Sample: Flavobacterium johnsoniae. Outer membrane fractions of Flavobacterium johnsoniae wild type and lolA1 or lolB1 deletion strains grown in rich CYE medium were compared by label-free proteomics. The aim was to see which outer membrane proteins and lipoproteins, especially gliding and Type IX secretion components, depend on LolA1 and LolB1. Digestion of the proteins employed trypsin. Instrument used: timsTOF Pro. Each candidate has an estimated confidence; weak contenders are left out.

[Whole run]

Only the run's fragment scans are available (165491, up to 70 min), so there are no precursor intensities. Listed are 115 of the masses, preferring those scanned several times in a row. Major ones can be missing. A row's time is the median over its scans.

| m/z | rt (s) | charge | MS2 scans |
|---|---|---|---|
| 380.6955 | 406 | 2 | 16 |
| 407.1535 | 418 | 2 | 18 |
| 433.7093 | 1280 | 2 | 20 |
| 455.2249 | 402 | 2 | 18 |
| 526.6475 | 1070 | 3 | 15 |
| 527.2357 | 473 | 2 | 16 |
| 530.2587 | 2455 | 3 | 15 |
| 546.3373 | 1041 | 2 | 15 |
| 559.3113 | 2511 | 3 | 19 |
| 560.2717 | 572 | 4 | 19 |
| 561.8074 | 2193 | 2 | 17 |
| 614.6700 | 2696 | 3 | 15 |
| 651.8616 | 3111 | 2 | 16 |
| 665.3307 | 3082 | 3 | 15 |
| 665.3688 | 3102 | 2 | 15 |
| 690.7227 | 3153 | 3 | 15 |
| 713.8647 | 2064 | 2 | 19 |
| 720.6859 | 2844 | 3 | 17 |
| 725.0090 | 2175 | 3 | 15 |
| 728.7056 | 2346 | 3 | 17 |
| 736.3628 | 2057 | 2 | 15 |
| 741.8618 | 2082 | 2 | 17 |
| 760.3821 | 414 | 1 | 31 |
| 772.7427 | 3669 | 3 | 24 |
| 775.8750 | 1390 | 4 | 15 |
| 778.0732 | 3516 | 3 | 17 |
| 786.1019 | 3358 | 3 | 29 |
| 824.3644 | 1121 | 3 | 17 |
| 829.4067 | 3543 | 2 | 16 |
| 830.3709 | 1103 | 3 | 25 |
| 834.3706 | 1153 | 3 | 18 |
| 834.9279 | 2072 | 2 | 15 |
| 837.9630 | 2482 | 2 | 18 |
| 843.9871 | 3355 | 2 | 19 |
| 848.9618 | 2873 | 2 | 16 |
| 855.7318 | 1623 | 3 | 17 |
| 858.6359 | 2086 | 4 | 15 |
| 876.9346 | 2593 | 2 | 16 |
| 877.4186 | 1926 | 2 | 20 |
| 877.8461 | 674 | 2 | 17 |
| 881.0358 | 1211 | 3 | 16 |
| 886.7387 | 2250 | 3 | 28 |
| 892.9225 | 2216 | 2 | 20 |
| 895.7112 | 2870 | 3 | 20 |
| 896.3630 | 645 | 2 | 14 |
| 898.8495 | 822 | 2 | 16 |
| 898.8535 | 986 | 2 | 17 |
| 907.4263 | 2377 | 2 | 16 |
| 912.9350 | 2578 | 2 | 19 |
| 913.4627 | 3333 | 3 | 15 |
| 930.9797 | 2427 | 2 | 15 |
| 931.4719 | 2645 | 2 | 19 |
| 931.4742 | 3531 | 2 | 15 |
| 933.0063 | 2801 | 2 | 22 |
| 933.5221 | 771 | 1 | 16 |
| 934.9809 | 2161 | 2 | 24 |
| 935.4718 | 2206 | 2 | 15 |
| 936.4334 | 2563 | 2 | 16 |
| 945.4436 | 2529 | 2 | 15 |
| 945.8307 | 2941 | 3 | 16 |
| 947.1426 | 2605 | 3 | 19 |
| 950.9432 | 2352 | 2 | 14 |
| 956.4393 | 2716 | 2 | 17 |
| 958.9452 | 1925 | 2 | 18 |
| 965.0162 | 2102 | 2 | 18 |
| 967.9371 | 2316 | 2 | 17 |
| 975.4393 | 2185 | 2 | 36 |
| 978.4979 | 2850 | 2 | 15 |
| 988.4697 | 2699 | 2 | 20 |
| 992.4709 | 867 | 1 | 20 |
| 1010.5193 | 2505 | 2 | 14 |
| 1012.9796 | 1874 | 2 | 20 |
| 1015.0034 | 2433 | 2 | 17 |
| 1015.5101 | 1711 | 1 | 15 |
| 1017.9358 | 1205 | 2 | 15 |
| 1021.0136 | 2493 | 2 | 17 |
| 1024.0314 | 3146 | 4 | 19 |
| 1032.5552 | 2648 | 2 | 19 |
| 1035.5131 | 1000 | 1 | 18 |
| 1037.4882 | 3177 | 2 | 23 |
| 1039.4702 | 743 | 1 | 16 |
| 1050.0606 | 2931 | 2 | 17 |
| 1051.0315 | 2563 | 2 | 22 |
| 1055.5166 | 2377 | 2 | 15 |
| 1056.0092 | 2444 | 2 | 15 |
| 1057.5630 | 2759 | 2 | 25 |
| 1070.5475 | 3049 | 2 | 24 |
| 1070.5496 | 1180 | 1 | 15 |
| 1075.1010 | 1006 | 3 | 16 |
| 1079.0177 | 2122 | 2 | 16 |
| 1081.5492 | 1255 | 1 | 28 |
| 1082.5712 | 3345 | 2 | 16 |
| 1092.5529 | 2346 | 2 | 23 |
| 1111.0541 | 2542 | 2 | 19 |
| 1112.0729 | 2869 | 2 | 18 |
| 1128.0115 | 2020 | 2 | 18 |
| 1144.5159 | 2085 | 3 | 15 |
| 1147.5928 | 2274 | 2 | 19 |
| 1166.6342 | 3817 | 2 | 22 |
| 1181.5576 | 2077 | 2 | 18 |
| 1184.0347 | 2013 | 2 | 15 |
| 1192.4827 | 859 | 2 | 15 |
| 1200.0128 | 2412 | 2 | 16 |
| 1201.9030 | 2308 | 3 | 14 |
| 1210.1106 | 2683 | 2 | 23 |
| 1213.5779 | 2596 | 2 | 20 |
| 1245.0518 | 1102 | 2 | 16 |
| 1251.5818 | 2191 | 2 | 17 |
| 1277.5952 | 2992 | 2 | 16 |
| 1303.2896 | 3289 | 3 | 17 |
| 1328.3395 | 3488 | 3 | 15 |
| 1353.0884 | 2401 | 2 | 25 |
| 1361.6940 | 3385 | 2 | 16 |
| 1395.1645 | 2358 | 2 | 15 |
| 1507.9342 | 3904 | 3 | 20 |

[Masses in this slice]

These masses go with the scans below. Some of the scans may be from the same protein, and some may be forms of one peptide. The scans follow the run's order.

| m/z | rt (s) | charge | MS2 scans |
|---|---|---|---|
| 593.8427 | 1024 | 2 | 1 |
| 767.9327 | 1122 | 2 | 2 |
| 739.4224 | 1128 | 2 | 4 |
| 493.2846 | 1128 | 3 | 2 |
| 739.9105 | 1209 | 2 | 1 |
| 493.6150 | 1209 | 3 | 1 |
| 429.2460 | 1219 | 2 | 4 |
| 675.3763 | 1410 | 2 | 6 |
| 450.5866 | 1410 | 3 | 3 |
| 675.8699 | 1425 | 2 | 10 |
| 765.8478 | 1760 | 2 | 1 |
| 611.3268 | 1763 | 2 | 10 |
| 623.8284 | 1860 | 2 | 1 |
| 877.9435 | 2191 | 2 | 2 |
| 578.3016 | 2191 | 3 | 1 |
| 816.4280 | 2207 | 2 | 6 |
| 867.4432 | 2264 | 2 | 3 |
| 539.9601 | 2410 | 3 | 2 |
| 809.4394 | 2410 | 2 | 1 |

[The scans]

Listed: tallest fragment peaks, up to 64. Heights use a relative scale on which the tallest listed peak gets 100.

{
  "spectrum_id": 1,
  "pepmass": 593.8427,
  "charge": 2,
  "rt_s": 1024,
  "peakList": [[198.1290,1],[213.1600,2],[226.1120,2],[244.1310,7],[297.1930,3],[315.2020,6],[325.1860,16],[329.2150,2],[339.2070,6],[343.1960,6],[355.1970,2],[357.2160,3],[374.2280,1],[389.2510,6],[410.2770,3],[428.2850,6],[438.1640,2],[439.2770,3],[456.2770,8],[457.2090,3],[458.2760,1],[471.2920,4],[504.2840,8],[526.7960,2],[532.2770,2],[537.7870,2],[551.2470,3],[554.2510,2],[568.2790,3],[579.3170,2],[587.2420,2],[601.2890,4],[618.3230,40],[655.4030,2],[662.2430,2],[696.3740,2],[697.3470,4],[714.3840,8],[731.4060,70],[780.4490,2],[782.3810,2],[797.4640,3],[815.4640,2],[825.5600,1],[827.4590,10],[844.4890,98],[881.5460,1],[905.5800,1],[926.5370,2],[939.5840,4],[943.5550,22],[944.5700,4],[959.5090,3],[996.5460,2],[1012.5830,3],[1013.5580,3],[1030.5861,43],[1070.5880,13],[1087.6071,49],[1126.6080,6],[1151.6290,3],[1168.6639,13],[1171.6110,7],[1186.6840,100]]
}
Possible identities:
- VGSVILNDNKK: 0.99
Labelled peaks: 389.25 is y3 | 504.28 is y4 | 618.32 is y5 | 731.41 is y6 | 844.49 is y7 | 943.56 is y8 | 1030.59 is y9 | 1087.61 is y10 | 244.13 is b3 | 343.20 is b4 | 456.28 is b5 | 601.29 is y5-NH3 | 714.38 is y6-NH3 | 827.46 is y7-NH3 | 926.54 is y8-NH3 | 1012.58 is y9-H2O | 1013.56 is y9-NH3 | 1070.59 is y10-NH3 | 325.19 is b4-H2O | 315.20 is a4 | 428.29 is a5 | 1186.68 is precursor | 213.16 is int. VI | 357.22 is int. GSVI

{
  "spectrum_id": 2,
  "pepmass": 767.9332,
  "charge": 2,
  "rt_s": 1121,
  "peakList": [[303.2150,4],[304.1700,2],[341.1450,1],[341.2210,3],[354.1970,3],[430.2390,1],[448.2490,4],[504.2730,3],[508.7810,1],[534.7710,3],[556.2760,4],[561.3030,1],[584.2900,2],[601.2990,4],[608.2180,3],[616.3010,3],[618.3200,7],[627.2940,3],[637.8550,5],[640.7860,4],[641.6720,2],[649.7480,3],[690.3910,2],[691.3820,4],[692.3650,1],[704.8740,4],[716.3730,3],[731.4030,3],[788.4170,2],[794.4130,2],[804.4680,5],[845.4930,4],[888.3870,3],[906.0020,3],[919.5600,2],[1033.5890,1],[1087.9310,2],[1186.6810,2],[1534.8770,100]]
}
Against scan 1, this peptide measures about 348.18 Da heavier. Recurring here: that scan's y4, y5 and y6. Moved by the same mass: scan 1's b4 to 691.38 (b6 here), b5 to 804.47 (b7 here).
Possible identities:
- K(+57.02)YVGSVILNDNKK: 0.70
- (+57.02)-KYVGSVILNDNKK: 0.05
The peaks do not settle the modification site.
Labelled peaks for the first candidate: 504.27 is y4 | 618.32 is y5 | 731.40 is y6 | 1186.68 is y11 | 448.25 is b3 | 691.38 is b6 | 804.47 is b7 | 601.30 is y5-NH3 | 430.24 is b3-H2O

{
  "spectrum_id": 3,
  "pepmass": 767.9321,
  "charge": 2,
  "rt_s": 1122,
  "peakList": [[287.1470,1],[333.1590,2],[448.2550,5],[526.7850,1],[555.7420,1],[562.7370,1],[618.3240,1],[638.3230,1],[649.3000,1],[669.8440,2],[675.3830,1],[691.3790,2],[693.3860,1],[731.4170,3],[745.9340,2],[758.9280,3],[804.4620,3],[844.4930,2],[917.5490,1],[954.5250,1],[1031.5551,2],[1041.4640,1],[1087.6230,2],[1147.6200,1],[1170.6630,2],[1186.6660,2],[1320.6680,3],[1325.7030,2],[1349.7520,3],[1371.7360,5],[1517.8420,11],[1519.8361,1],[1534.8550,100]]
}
Against scan 1, the neutral mass is about 348.18 Da heavier. The peaks in common include that scan's y5, y6, y7 and y10. Moved by the same mass: that scan's b4 to 691.38 (b6 here), b5 to 804.46 (b7 here).
Possible identities:
- K(+57.02)YVGSVILNDNKK: 0.80
- (+57.02)-KYVGSVILNDNKK: 0.10
The peaks do not settle the modification site.
Labelled peaks for the first candidate: 618.32 is y5 | 731.42 is y6 | 844.49 is y7 | 1087.62 is y10 | 1186.67 is y11 | 1349.75 is y12 | 675.38 is y12++ | 448.26 is b3 | 691.38 is b6 | 804.46 is b7 | 917.55 is b8 | 1371.74 is b12-NH3 | 758.93 is precursor-H2O++

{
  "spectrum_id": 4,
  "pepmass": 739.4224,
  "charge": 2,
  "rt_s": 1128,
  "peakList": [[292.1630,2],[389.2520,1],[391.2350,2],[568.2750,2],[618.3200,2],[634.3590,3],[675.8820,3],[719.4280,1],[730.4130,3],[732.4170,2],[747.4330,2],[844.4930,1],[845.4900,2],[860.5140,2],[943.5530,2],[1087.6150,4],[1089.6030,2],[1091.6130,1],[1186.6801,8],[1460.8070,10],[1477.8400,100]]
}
Against scan 1, this peptide measures about 291.16 Da heavier. Recurring here: scan 1's y3, y5, y7, y8 and y10. Moved by the same mass: scan 1's b4 to 634.36 (b6 here), b5 to 747.43 (b7 here).
Possible identities:
- KYVGSVILNDNKK: 0.99
Labelled peaks: 389.25 is y3 | 618.32 is y5 | 844.49 is y7 | 943.55 is y8 | 1087.62 is y10 | 1186.68 is y11 | 292.16 is b2 | 391.24 is b3 | 634.36 is b6 | 747.43 is b7 | 860.51 is b8 | 1089.60 is b10 | 730.41 is precursor-H2O++ | 1477.84 is precursor

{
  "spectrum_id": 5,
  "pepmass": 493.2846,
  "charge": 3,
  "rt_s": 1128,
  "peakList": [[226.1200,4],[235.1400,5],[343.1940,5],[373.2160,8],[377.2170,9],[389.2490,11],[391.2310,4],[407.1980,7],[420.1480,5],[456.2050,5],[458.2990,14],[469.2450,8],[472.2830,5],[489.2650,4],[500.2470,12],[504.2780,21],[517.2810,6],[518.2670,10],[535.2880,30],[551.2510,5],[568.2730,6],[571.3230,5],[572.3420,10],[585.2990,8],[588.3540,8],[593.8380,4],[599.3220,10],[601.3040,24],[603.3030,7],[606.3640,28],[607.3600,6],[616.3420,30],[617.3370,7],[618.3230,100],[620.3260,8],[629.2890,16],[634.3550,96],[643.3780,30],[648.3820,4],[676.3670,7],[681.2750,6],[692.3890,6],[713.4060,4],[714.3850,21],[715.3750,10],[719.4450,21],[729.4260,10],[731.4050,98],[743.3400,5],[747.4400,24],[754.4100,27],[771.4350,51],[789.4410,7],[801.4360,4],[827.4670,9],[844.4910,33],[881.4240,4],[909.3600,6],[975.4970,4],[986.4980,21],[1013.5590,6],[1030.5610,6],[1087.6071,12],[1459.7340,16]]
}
The same neutral mass as scan 4, in a different charge state and at about the same time. Shared peaks include that scan's b3, b6, b7, y3, y5, y7 and y10.
Possible identities:
- KYVGSVILNDNKK: 0.99
Labelled peaks: 389.25 is y3 | 504.28 is y4 | 618.32 is y5 | 731.41 is y6 | 844.49 is y7 | 472.28 is y8++ | 1087.61 is y10 | 593.84 is y11++ | 391.23 is b3 | 535.29 is b5 | 634.36 is b6 | 747.44 is b7 | 714.39 is y6-NH3 | 827.47 is y7-NH3 | 1013.56 is y9-NH3 | 517.28 is b5-H2O | 518.27 is b5-NH3 | 616.34 is b6-H2O | 617.34 is b6-NH3 | 729.43 is b7-H2O | 606.36 is a6 | 719.45 is a7

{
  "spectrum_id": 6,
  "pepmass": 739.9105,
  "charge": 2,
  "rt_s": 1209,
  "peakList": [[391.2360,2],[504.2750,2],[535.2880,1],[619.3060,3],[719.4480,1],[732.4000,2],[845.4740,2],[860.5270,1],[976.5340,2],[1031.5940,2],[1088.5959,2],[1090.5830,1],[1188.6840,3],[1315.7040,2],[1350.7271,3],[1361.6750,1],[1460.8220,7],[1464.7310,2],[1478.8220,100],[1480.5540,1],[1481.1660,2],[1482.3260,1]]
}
Relative to scan 5, the neutral mass is about 0.97 Da heavier. The peaks in common include that scan's b3, b5 and y4. Shifted by that mass: scan 5's y5 to 619.31, y7 to 845.47, y10 to 1088.60.
Possible identities:
- KYVGSVILN(+0.98)DNKK: 0.98
Labelled peaks: 504.28 is y4 | 619.31 is y5 | 845.47 is y7 | 1088.60 is y10 | 1350.73 is y12 | 391.24 is b3 | 535.29 is b5 | 860.53 is b8 | 1090.58 is b10 | 1315.70 is b12-NH3 | 1478.82 is precursor

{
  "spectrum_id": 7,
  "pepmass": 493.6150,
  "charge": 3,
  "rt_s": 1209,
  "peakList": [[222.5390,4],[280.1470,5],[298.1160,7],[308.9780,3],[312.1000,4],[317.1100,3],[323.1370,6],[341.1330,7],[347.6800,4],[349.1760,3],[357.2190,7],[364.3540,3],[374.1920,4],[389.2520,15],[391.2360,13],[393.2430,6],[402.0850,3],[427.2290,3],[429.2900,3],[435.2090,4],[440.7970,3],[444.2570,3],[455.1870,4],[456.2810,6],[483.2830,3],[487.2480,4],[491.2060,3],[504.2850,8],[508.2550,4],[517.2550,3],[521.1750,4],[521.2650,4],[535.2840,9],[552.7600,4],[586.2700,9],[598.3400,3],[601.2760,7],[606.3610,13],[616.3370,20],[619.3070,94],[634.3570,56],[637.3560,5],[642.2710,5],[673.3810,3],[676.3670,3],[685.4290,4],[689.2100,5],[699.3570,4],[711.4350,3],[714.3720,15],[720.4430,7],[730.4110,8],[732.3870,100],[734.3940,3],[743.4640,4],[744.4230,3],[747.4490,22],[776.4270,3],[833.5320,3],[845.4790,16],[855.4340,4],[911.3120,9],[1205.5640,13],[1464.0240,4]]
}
The same neutral mass as scan 6, in a different charge state and at about the same time. The peaks in common include scan 6's b3, b5, y4, y5 and y7.
Possible identities:
- KYVGSVILN(+0.98)DNKK: 0.95
Labelled peaks: 389.25 is y3 | 504.29 is y4 | 619.31 is y5 | 732.39 is y6 | 845.48 is y7 | 391.24 is b3 | 535.28 is b5 | 634.36 is b6 | 747.45 is b7 | 487.25 is y4-NH3 | 714.37 is y6-H2O | 616.34 is b6-H2O | 730.41 is b7-NH3 | 606.36 is a6

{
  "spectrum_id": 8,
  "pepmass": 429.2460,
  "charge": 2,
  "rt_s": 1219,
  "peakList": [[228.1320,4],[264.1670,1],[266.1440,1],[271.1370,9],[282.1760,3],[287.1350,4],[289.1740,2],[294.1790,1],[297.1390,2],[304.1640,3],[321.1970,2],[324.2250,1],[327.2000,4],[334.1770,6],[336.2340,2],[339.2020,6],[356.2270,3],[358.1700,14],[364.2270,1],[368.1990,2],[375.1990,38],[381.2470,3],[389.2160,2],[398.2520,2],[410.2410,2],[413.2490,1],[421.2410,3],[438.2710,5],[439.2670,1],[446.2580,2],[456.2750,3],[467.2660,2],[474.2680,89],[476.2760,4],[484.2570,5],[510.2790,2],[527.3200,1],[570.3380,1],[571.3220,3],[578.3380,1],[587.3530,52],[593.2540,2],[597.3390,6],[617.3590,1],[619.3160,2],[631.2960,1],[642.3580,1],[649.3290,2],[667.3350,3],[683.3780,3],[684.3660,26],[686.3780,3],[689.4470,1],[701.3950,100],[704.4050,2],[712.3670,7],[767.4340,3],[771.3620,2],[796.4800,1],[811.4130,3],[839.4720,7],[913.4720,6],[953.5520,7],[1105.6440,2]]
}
Possible identities:
- GVNIVAER: 0.99
Labelled peaks: 304.16 is y2 | 375.20 is y3 | 474.27 is y4 | 587.35 is y5 | 294.18 is y5++ | 701.40 is y6 | 271.14 is b3 | 683.38 is b7 | 287.14 is y2-NH3 | 358.17 is y3-NH3 | 684.37 is y6-NH3

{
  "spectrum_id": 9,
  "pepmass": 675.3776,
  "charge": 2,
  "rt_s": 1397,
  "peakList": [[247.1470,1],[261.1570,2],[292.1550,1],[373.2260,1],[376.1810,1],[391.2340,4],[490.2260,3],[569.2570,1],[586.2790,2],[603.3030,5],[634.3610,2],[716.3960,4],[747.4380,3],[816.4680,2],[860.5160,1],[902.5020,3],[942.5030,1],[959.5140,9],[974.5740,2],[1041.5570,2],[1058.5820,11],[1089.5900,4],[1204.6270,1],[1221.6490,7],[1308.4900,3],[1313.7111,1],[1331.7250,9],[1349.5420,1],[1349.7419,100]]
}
Compared with scan 4, this peptide measures about 128.09 Da lighter. The peaks in common include that scan's b3, b6, b7, b8 and b10. Moved by the same mass: scan 4's y3 to 261.16 (y2 here), y5 to 490.23 (y4 here), y7 to 716.40 (y6 here), y10 to 959.51 (y9 here), y11 to 1058.58 (y10 here).
Possible identities:
- KYVGSVILNDNK: 0.99
Labelled peaks: 261.16 is y2 | 376.18 is y3 | 490.23 is y4 | 603.30 is y5 | 716.40 is y6 | 902.50 is y8 | 959.51 is y9 | 1058.58 is y10 | 1221.65 is y11 | 391.23 is b3 | 634.36 is b6 | 747.44 is b7 | 860.52 is b8 | 974.57 is b9 | 1089.59 is b10 | 586.28 is y5-NH3 | 942.50 is y9-NH3 | 1041.56 is y10-NH3 | 1204.63 is y11-NH3 | 373.23 is b3-H2O | 1349.74 is precursor

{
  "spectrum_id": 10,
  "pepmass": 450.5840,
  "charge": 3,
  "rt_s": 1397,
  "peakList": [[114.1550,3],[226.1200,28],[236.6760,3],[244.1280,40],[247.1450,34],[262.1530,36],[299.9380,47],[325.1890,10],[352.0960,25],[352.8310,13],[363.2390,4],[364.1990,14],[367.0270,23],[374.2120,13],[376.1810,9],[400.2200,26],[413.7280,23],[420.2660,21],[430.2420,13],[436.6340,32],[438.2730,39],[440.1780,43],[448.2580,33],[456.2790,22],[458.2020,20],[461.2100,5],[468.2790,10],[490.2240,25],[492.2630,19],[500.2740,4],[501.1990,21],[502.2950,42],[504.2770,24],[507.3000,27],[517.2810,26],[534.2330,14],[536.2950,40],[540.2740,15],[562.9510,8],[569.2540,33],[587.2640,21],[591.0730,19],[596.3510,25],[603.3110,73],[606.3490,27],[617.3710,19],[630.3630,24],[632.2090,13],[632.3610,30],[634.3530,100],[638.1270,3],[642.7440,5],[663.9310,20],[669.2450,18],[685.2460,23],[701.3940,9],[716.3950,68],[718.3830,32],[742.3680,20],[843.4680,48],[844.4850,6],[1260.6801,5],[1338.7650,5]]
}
The same neutral mass as scan 9, in a different charge state and at about the same time. The peaks in common include that scan's b6, y3, y4, y5 and y6.
Possible identities:
- KYVGSVILNDNK: 0.90
Labelled peaks: 376.18 is y3 | 490.22 is y4 | 603.31 is y5 | 716.40 is y6 | 448.26 is b4 | 634.35 is b6 | 244.13 is y2-NH3 | 374.21 is b3-NH3 | 430.24 is b4-H2O | 517.28 is b5-H2O | 536.30 is b10-H2O++ | 363.24 is a3

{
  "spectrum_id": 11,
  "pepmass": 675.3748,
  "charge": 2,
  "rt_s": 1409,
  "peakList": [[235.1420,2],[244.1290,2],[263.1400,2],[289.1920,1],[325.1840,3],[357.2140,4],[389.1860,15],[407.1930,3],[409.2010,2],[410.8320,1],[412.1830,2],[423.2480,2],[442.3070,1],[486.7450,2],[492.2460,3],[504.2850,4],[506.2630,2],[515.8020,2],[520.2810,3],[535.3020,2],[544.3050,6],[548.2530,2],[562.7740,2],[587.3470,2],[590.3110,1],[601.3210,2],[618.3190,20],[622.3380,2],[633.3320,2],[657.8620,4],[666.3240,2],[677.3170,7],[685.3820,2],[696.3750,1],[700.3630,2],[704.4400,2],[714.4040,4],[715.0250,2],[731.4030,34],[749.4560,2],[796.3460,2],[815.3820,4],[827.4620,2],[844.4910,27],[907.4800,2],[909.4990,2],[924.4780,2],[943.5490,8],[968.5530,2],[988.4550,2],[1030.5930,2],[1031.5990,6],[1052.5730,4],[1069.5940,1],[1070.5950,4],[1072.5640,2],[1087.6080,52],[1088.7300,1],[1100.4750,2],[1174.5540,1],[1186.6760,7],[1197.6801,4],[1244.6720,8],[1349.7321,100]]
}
Relative to scan 4, the neutral mass is about 128.10 Da lighter. Shared peaks include that scan's y5, y7, y8, y10 and y11. Moved by the same mass: scan 4's b3 to 263.14 (b2 here), b6 to 506.26 (b5 here).
Possible identities:
- YVGSVILNDNKK: 0.99
Labelled peaks: 504.29 is y4 | 618.32 is y5 | 731.40 is y6 | 844.49 is y7 | 943.55 is y8 | 1030.59 is y9 | 515.80 is y9++ | 1087.61 is y10 | 544.31 is y10++ | 1186.68 is y11 | 263.14 is b2 | 407.19 is b4 | 506.26 is b5 | 827.46 is y7-NH3 | 1069.59 is y10-H2O | 1070.60 is y10-NH3 | 535.30 is y10-H2O++ | 389.19 is b4-H2O | 235.14 is a2 | 244.13 is int. VGS | 357.21 is int. GSVI

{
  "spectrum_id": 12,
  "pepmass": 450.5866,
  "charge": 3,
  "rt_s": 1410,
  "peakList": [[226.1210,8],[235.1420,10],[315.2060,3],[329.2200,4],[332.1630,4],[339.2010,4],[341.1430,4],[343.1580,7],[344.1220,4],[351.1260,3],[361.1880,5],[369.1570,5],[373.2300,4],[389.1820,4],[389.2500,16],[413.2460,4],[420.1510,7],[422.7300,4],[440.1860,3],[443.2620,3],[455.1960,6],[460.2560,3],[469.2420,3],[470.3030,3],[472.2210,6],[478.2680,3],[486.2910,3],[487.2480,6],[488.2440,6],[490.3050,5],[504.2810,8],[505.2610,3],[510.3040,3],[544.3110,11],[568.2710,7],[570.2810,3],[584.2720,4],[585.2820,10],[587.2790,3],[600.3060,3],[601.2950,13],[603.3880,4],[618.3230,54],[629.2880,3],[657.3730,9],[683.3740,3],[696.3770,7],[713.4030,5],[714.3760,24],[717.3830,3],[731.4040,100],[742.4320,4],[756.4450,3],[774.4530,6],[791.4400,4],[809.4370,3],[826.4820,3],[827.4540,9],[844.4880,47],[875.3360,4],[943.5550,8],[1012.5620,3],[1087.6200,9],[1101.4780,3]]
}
The same neutral mass as scan 11, in a different charge state and at about the same time. Recurring here: scan 11's y4, y5, y6, y7, y8, y10 and y10++.
Possible identities:
- YVGSVILNDNKK: 0.99
Labelled peaks: 389.25 is y3 | 504.28 is y4 | 618.32 is y5 | 731.40 is y6 | 844.49 is y7 | 943.56 is y8 | 1087.62 is y10 | 544.31 is y10++ | 487.25 is y4-NH3 | 600.31 is y5-H2O | 601.30 is y5-NH3 | 713.40 is y6-H2O | 714.38 is y6-NH3 | 826.48 is y7-H2O | 827.45 is y7-NH3 | 1012.56 is y9-H2O | 389.18 is b4-H2O | 488.24 is b5-H2O | 235.14 is a2 | 344.12 is int. NDN

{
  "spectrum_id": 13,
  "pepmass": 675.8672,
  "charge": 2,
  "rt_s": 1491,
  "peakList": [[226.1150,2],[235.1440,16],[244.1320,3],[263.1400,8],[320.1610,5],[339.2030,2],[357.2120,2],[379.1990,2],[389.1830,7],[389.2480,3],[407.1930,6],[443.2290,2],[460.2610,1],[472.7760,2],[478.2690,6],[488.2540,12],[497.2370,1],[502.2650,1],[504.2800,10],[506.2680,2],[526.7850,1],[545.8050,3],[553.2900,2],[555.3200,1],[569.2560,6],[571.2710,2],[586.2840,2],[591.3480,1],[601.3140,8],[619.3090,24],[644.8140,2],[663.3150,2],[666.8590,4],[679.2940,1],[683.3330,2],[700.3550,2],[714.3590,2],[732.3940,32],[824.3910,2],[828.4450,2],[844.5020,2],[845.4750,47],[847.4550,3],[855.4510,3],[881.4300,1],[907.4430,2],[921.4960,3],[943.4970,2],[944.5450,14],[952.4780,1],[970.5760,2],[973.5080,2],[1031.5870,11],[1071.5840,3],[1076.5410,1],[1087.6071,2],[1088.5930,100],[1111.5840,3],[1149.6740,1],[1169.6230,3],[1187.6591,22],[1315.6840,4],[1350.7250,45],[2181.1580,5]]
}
Relative to scan 12, the neutral mass is about 0.98 Da heavier. Shared peaks include that scan's y3 and y4. Moved by the same mass: scan 12's y5 to 619.31, y6 to 732.39, y7 to 845.48, y8 to 944.55, y10 to 1088.59.
Possible identities:
- YVGSVILN(+0.98)DNKK: 0.99
Labelled peaks: 389.25 is y3 | 504.28 is y4 | 619.31 is y5 | 732.39 is y6 | 845.48 is y7 | 944.55 is y8 | 472.78 is y8++ | 1031.59 is y9 | 1088.59 is y10 | 1187.66 is y11 | 263.14 is b2 | 320.16 is b3 | 407.19 is b4 | 506.27 is b5 | 847.46 is b8 | 1076.54 is b10 | 828.45 is y7-NH3 | 1071.58 is y10-NH3 | 389.18 is b4-H2O | 488.25 is b5-H2O | 235.14 is a2 | 379.20 is a4 | 478.27 is a5 | 666.86 is precursor-H2O++ | 1350.73 is precursor | 244.13 is int. VGS | 357.21 is int. GSVI

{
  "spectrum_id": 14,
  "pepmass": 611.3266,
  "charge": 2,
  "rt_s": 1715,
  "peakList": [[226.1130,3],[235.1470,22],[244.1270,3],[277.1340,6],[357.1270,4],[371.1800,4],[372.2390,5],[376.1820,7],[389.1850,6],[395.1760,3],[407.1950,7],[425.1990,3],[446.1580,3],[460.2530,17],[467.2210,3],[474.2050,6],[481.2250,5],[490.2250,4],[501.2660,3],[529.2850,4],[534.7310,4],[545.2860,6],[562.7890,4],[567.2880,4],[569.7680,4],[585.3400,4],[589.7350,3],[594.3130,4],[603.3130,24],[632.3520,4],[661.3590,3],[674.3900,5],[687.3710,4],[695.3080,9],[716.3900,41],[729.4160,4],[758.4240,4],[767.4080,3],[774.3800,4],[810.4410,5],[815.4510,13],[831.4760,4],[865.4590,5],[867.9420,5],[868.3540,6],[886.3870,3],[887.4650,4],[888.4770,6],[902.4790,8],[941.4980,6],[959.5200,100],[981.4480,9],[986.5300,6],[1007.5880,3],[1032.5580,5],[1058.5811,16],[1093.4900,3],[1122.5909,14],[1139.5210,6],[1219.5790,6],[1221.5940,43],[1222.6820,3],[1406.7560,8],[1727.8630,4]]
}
Relative to scan 10, the neutral mass is about 128.09 Da lighter. Shared peaks include scan 10's y3, y4, y5 and y6.
Possible identities:
- YVGSVILNDNK: 0.99
Labelled peaks: 376.18 is y3 | 490.23 is y4 | 603.31 is y5 | 716.39 is y6 | 815.45 is y7 | 902.48 is y8 | 959.52 is y9 | 1058.58 is y10 | 407.20 is b4 | 244.13 is y2-NH3 | 941.50 is y9-H2O | 389.19 is b4-H2O | 235.15 is a2

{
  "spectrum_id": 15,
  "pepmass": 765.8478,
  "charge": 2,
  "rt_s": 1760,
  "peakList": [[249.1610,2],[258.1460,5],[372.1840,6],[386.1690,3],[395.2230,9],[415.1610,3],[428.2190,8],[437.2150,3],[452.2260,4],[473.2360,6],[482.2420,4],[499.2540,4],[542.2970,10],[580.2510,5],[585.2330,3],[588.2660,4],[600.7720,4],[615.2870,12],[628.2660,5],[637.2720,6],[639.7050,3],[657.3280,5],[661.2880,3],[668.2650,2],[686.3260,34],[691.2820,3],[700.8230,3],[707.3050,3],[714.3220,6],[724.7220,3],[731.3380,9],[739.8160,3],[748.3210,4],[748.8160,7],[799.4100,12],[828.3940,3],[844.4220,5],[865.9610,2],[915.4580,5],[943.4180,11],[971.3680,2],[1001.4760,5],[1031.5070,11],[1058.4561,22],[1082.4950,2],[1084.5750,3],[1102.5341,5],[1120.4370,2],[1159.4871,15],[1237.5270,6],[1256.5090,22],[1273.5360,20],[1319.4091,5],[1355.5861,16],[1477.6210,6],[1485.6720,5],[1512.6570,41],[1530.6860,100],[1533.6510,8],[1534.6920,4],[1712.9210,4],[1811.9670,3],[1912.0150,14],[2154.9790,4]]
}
Possible identities:
- TGVNTDDNGDFTFK: 0.90
Labelled peaks: 395.22 is y3 | 542.30 is y4 | 657.33 is y5 | 828.39 is y7 | 943.42 is y8 | 1058.46 is y9 | 1159.49 is y10 | 580.25 is y10++ | 1273.54 is y11 | 637.27 is y11++ | 258.15 is b3 | 372.18 is b4 | 473.24 is b5 | 588.27 is b6 | 1256.51 is y11-NH3 | 628.27 is y11-H2O++ | 1355.59 is y12-NH3 | 971.37 is b10-H2O

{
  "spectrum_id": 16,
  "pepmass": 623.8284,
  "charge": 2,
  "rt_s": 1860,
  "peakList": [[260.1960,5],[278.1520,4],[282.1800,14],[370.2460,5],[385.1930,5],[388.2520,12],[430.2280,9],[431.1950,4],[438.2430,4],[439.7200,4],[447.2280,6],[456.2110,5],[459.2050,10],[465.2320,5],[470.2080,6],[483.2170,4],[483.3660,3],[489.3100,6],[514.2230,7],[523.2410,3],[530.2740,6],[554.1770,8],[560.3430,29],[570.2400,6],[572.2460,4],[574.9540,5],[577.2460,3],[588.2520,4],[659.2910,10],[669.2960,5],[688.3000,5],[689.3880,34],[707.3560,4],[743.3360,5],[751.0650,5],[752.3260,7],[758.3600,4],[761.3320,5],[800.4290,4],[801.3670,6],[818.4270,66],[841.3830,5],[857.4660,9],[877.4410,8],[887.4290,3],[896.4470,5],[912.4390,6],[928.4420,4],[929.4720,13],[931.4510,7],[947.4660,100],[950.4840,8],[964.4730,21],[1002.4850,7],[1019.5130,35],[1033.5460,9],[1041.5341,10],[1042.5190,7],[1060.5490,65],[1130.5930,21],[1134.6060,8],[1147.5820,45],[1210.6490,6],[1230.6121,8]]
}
Possible identities:
- VSLEEEATQLK: 0.99
Labelled peaks: 260.20 is y2 | 388.25 is y3 | 489.31 is y4 | 560.34 is y5 | 689.39 is y6 | 818.43 is y7 | 947.47 is y8 | 1060.55 is y9 | 1147.58 is y10 | 758.36 is b7 | 370.25 is y3-H2O | 800.43 is y7-H2O | 929.47 is y8-H2O | 465.23 is y8-H2O++ | 282.18 is b3-H2O | 669.30 is b6-H2O | 841.38 is b8-H2O | 459.21 is int. SLEE

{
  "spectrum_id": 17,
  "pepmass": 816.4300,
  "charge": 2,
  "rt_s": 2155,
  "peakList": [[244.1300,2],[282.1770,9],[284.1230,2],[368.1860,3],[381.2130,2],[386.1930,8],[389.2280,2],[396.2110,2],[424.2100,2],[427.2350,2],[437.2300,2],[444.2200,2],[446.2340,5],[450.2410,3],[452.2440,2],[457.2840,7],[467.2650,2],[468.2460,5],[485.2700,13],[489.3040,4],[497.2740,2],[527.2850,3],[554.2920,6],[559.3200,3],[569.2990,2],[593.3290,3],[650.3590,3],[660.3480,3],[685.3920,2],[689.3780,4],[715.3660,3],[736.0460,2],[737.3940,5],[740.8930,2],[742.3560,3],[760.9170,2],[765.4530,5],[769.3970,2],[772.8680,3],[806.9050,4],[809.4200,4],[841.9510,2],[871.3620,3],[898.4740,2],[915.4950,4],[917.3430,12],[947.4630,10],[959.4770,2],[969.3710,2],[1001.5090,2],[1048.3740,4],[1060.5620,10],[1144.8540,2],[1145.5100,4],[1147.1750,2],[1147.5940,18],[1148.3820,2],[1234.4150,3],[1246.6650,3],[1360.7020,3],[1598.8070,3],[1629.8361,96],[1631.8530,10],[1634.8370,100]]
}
Relative to scan 16, the neutral mass is about 385.20 Da heavier. Recurring here: that scan's y4, y6, y8, y9 and y10.
Possible identities:
- ATVNVSLEEEATQLK: 0.99
Labelled peaks: 489.30 is y4 | 689.38 is y6 | 947.46 is y8 | 1060.56 is y9 | 1147.59 is y10 | 1246.67 is y11 | 1360.70 is y12 | 485.27 is b5 | 685.39 is b7 | 368.19 is b4-H2O | 467.27 is b5-H2O | 468.25 is b5-NH3 | 554.29 is b6-H2O | 1631.85 is precursor

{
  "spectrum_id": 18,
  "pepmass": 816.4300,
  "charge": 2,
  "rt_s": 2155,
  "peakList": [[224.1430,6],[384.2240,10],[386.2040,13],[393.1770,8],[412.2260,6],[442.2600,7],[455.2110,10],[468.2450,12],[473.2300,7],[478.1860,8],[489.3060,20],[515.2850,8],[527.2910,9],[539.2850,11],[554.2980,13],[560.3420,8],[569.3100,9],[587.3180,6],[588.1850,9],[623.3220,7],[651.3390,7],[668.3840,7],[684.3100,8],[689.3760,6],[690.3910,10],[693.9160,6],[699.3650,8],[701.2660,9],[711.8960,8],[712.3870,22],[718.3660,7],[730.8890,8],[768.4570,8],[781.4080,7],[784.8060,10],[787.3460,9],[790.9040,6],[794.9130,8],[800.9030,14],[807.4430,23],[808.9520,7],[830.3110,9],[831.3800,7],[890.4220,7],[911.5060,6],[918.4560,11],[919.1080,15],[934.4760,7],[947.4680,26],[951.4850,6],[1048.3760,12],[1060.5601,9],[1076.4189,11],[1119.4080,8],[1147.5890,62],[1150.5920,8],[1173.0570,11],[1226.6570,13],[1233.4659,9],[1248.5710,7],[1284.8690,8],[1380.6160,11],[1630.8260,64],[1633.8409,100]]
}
The same precursor as scan 17 and at about the same time. Recurring here: that scan's y4, y6, y8, y9 and y10.
Possible identities:
- ATVNVSLEEEATQLK: 0.99
Labelled peaks: 489.31 is y4 | 560.34 is y5 | 689.38 is y6 | 947.47 is y8 | 1060.56 is y9 | 1147.59 is y10 | 386.20 is b4 | 468.25 is b5-NH3 | 554.30 is b6-H2O

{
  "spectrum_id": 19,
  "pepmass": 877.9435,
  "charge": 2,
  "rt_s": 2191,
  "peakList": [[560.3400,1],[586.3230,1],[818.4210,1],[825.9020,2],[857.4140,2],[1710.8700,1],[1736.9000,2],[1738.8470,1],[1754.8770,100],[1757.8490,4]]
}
Possible identities:
- TATVNVSLEEEATQLK, carrying a sodium ion in place of a proton (+21.982 Da) at an undetermined site: 0.40
Labelled peaks: 560.34 is y5 | 818.42 is y7 | 586.32 is b6 | 1754.88 is precursor

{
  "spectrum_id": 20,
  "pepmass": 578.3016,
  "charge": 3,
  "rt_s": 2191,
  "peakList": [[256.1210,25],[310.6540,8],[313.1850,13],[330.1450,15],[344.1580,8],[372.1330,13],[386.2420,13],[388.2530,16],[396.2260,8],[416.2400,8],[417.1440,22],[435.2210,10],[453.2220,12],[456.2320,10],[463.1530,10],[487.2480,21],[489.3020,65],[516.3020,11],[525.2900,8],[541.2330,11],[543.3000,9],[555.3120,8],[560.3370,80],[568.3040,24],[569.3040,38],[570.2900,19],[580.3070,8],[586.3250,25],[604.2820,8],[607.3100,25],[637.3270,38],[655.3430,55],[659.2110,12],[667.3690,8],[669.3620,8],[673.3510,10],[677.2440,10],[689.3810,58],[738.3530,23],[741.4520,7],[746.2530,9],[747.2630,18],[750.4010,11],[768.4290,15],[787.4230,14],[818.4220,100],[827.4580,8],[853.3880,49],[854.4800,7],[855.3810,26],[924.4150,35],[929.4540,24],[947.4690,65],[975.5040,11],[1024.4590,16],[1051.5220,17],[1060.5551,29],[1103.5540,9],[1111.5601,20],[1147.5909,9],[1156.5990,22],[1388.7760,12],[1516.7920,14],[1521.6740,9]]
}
Compared with scan 17, the neutral mass is about 101.04 Da heavier. Recurring here: that scan's y4, y6, y8, y9 and y10.
Possible identities:
- TATVNVSLEEEATQLK: 0.99
Labelled peaks: 388.25 is y3 | 489.30 is y4 | 560.34 is y5 | 689.38 is y6 | 818.42 is y7 | 947.47 is y8 | 1060.56 is y9 | 1147.59 is y10 | 487.25 is b5 | 586.33 is b6 | 673.35 is b7 | 929.45 is y8-H2O | 568.30 is b6-H2O | 569.30 is b6-NH3 | 655.34 is b7-H2O | 768.43 is b8-H2O | 313.19 is int. VNV

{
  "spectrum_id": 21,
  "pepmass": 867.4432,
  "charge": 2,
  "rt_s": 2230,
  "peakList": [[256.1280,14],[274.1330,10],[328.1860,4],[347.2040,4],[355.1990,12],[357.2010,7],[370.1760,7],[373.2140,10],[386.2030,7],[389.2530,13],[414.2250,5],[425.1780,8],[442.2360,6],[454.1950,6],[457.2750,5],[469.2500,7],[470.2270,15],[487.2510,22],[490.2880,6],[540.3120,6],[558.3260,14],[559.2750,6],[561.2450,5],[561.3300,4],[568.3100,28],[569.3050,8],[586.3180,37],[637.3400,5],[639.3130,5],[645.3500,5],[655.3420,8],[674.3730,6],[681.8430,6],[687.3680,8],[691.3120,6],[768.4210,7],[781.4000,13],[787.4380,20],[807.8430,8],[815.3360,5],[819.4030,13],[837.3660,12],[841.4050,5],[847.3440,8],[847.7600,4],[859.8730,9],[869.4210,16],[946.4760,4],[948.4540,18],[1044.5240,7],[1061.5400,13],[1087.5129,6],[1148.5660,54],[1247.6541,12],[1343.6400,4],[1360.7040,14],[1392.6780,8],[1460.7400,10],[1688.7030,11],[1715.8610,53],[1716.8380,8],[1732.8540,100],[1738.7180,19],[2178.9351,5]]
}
Relative to scan 20, this peptide measures about 0.99 Da heavier. Shared peaks include that scan's b5 and b6. Shifted by that mass: scan 20's y4 to 490.29, y5 to 561.33, y7 to 819.40, y8 to 948.45, y9 to 1061.54.
Possible identities:
- TATVNVSLEEEATQ(+0.98)LK: 0.95
Labelled peaks: 490.29 is y4 | 561.33 is y5 | 819.40 is y7 | 948.45 is y8 | 1061.54 is y9 | 1148.57 is y10 | 1247.65 is y11 | 1460.74 is y13 | 781.40 is y14++ | 373.21 is b4 | 487.25 is b5 | 586.32 is b6 | 1044.52 is b10 | 256.13 is b3-H2O | 355.20 is b4-H2O | 470.23 is b5-NH3 | 568.31 is b6-H2O | 655.34 is b7-H2O | 768.42 is b8-H2O | 558.33 is a6 | 386.20 is int. ATVN

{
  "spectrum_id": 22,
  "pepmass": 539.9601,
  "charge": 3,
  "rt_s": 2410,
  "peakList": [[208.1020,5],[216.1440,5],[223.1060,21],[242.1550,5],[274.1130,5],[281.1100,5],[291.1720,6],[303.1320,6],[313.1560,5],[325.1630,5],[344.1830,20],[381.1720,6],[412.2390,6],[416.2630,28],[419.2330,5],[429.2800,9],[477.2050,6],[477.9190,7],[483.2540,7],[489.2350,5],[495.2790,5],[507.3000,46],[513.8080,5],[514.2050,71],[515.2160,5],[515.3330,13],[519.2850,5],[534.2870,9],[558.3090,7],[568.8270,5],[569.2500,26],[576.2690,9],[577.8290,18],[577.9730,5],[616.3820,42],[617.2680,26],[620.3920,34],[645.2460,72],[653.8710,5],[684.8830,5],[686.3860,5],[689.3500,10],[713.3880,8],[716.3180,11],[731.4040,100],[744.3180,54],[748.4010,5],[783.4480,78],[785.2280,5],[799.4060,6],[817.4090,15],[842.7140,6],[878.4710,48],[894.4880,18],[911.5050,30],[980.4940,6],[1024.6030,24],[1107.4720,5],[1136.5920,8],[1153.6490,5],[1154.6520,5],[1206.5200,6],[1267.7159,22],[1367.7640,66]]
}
Possible identities:
- SYTIEIQYIGFRK: 0.99
Labelled peaks: 507.30 is y4 | 620.39 is y5 | 783.45 is y6 | 911.51 is y7 | 1024.60 is y8 | 1153.65 is y9 | 1367.76 is y11 | 894.49 is y7-NH3 | 1136.59 is y9-NH3 | 576.27 is b5-H2O | 689.35 is b6-H2O | 817.41 is b7-H2O | 223.11 is a2 | 534.29 is precursor-NH3+++ | 344.18 is int. TIE | 1154.65 is y9 isotope

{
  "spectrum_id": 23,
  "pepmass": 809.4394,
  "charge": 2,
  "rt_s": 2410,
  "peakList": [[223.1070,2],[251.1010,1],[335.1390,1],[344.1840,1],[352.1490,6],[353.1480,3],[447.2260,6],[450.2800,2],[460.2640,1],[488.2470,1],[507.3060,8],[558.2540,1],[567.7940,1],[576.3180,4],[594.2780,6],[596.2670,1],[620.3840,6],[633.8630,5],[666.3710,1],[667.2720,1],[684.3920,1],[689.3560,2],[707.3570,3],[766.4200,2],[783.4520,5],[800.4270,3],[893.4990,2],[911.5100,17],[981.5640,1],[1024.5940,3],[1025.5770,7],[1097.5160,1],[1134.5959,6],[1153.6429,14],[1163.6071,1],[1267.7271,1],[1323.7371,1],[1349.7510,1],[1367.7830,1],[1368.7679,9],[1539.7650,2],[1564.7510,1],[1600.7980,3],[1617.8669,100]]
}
Same neutral mass as scan 22, in a different charge state and at about the same time. Shared peaks include scan 22's y4, y5, y6, y7, y8, y9 and y11.
Possible identities:
- SYTIEIQYIGFRK: 0.99
Labelled peaks: 450.28 is y3 | 507.31 is y4 | 620.38 is y5 | 783.45 is y6 | 911.51 is y7 | 1024.59 is y8 | 1153.64 is y9 | 633.86 is y10++ | 1367.78 is y11 | 684.39 is y11++ | 251.10 is b2 | 352.15 is b3 | 594.28 is b5 | 707.36 is b6 | 766.42 is y6-NH3 | 1349.75 is y11-H2O | 447.23 is b4-H2O | 689.36 is b6-H2O | 223.11 is a2 | 800.43 is precursor-H2O++ | 1617.87 is precursor | 344.18 is int. TIE

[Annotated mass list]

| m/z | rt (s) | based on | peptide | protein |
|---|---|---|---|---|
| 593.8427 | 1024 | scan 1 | VGSVILNDNKK | TonB-dependent receptor, plug (A5FND7) |
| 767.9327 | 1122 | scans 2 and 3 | K(+57.02)YVGSVILNDNKK (site uncertain) | TonB-dependent receptor, plug (A5FND7) |
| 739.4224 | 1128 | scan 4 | KYVGSVILNDNKK | TonB-dependent receptor, plug (A5FND7) |
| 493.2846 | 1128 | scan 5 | KYVGSVILNDNKK | TonB-dependent receptor, plug (A5FND7) |
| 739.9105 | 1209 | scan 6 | KYVGSVILN(+0.98)DNKK | TonB-dependent receptor, plug (A5FND7) |
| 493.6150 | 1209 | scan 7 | KYVGSVILN(+0.98)DNKK | TonB-dependent receptor, plug (A5FND7) |
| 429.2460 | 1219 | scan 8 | GVNIVAER | TonB-dependent receptor, plug (A5FND7) |
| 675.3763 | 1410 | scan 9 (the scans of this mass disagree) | KYVGSVILNDNK | TonB-dependent receptor, plug (A5FND7) |
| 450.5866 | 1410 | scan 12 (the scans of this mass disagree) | YVGSVILNDNKK | TonB-dependent receptor, plug (A5FND7) |
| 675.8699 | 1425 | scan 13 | YVGSVILN(+0.98)DNKK | TonB-dependent receptor, plug (A5FND7) |
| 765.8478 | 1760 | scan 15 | TGVNTDDNGDFTFK | TonB-dependent receptor, plug (A5FND7) |
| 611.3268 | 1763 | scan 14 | YVGSVILNDNK | TonB-dependent receptor, plug (A5FND7) |
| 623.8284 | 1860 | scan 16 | VSLEEEATQLK | TonB-dependent receptor, plug (A5FND7) |
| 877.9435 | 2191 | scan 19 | TATVNVSLEEEATQLK plus a sodium ion in place of a proton (+21.982 Da), site not determined (only a guess) | TonB-dependent receptor, plug (A5FND7), if the peptide is right |
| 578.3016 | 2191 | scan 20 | TATVNVSLEEEATQLK | TonB-dependent receptor, plug (A5FND7) |
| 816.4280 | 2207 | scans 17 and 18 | ATVNVSLEEEATQLK | TonB-dependent receptor, plug (A5FND7) |
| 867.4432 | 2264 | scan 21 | TATVNVSLEEEATQ(+0.98)LK | TonB-dependent receptor, plug (A5FND7) |
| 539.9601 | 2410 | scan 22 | SYTIEIQYIGFRK | TonB-dependent receptor, plug (A5FND7) |
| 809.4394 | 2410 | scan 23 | SYTIEIQYIGFRK | TonB-dependent receptor, plug (A5FND7) |

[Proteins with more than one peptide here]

- Scans 1, 3, 4, 5, 6, 7, 8, 9, 10, 11, 12, 13, 14, 15, 16, 17, 18, 20, 21, 22 and 23: 11 peptides of TonB-dependent receptor, plug (Fjoh_0252, A5FND7). These scans cover residues 53-66 and 72-120 of its 805 residues. Scans 2 and 19 may belong here too.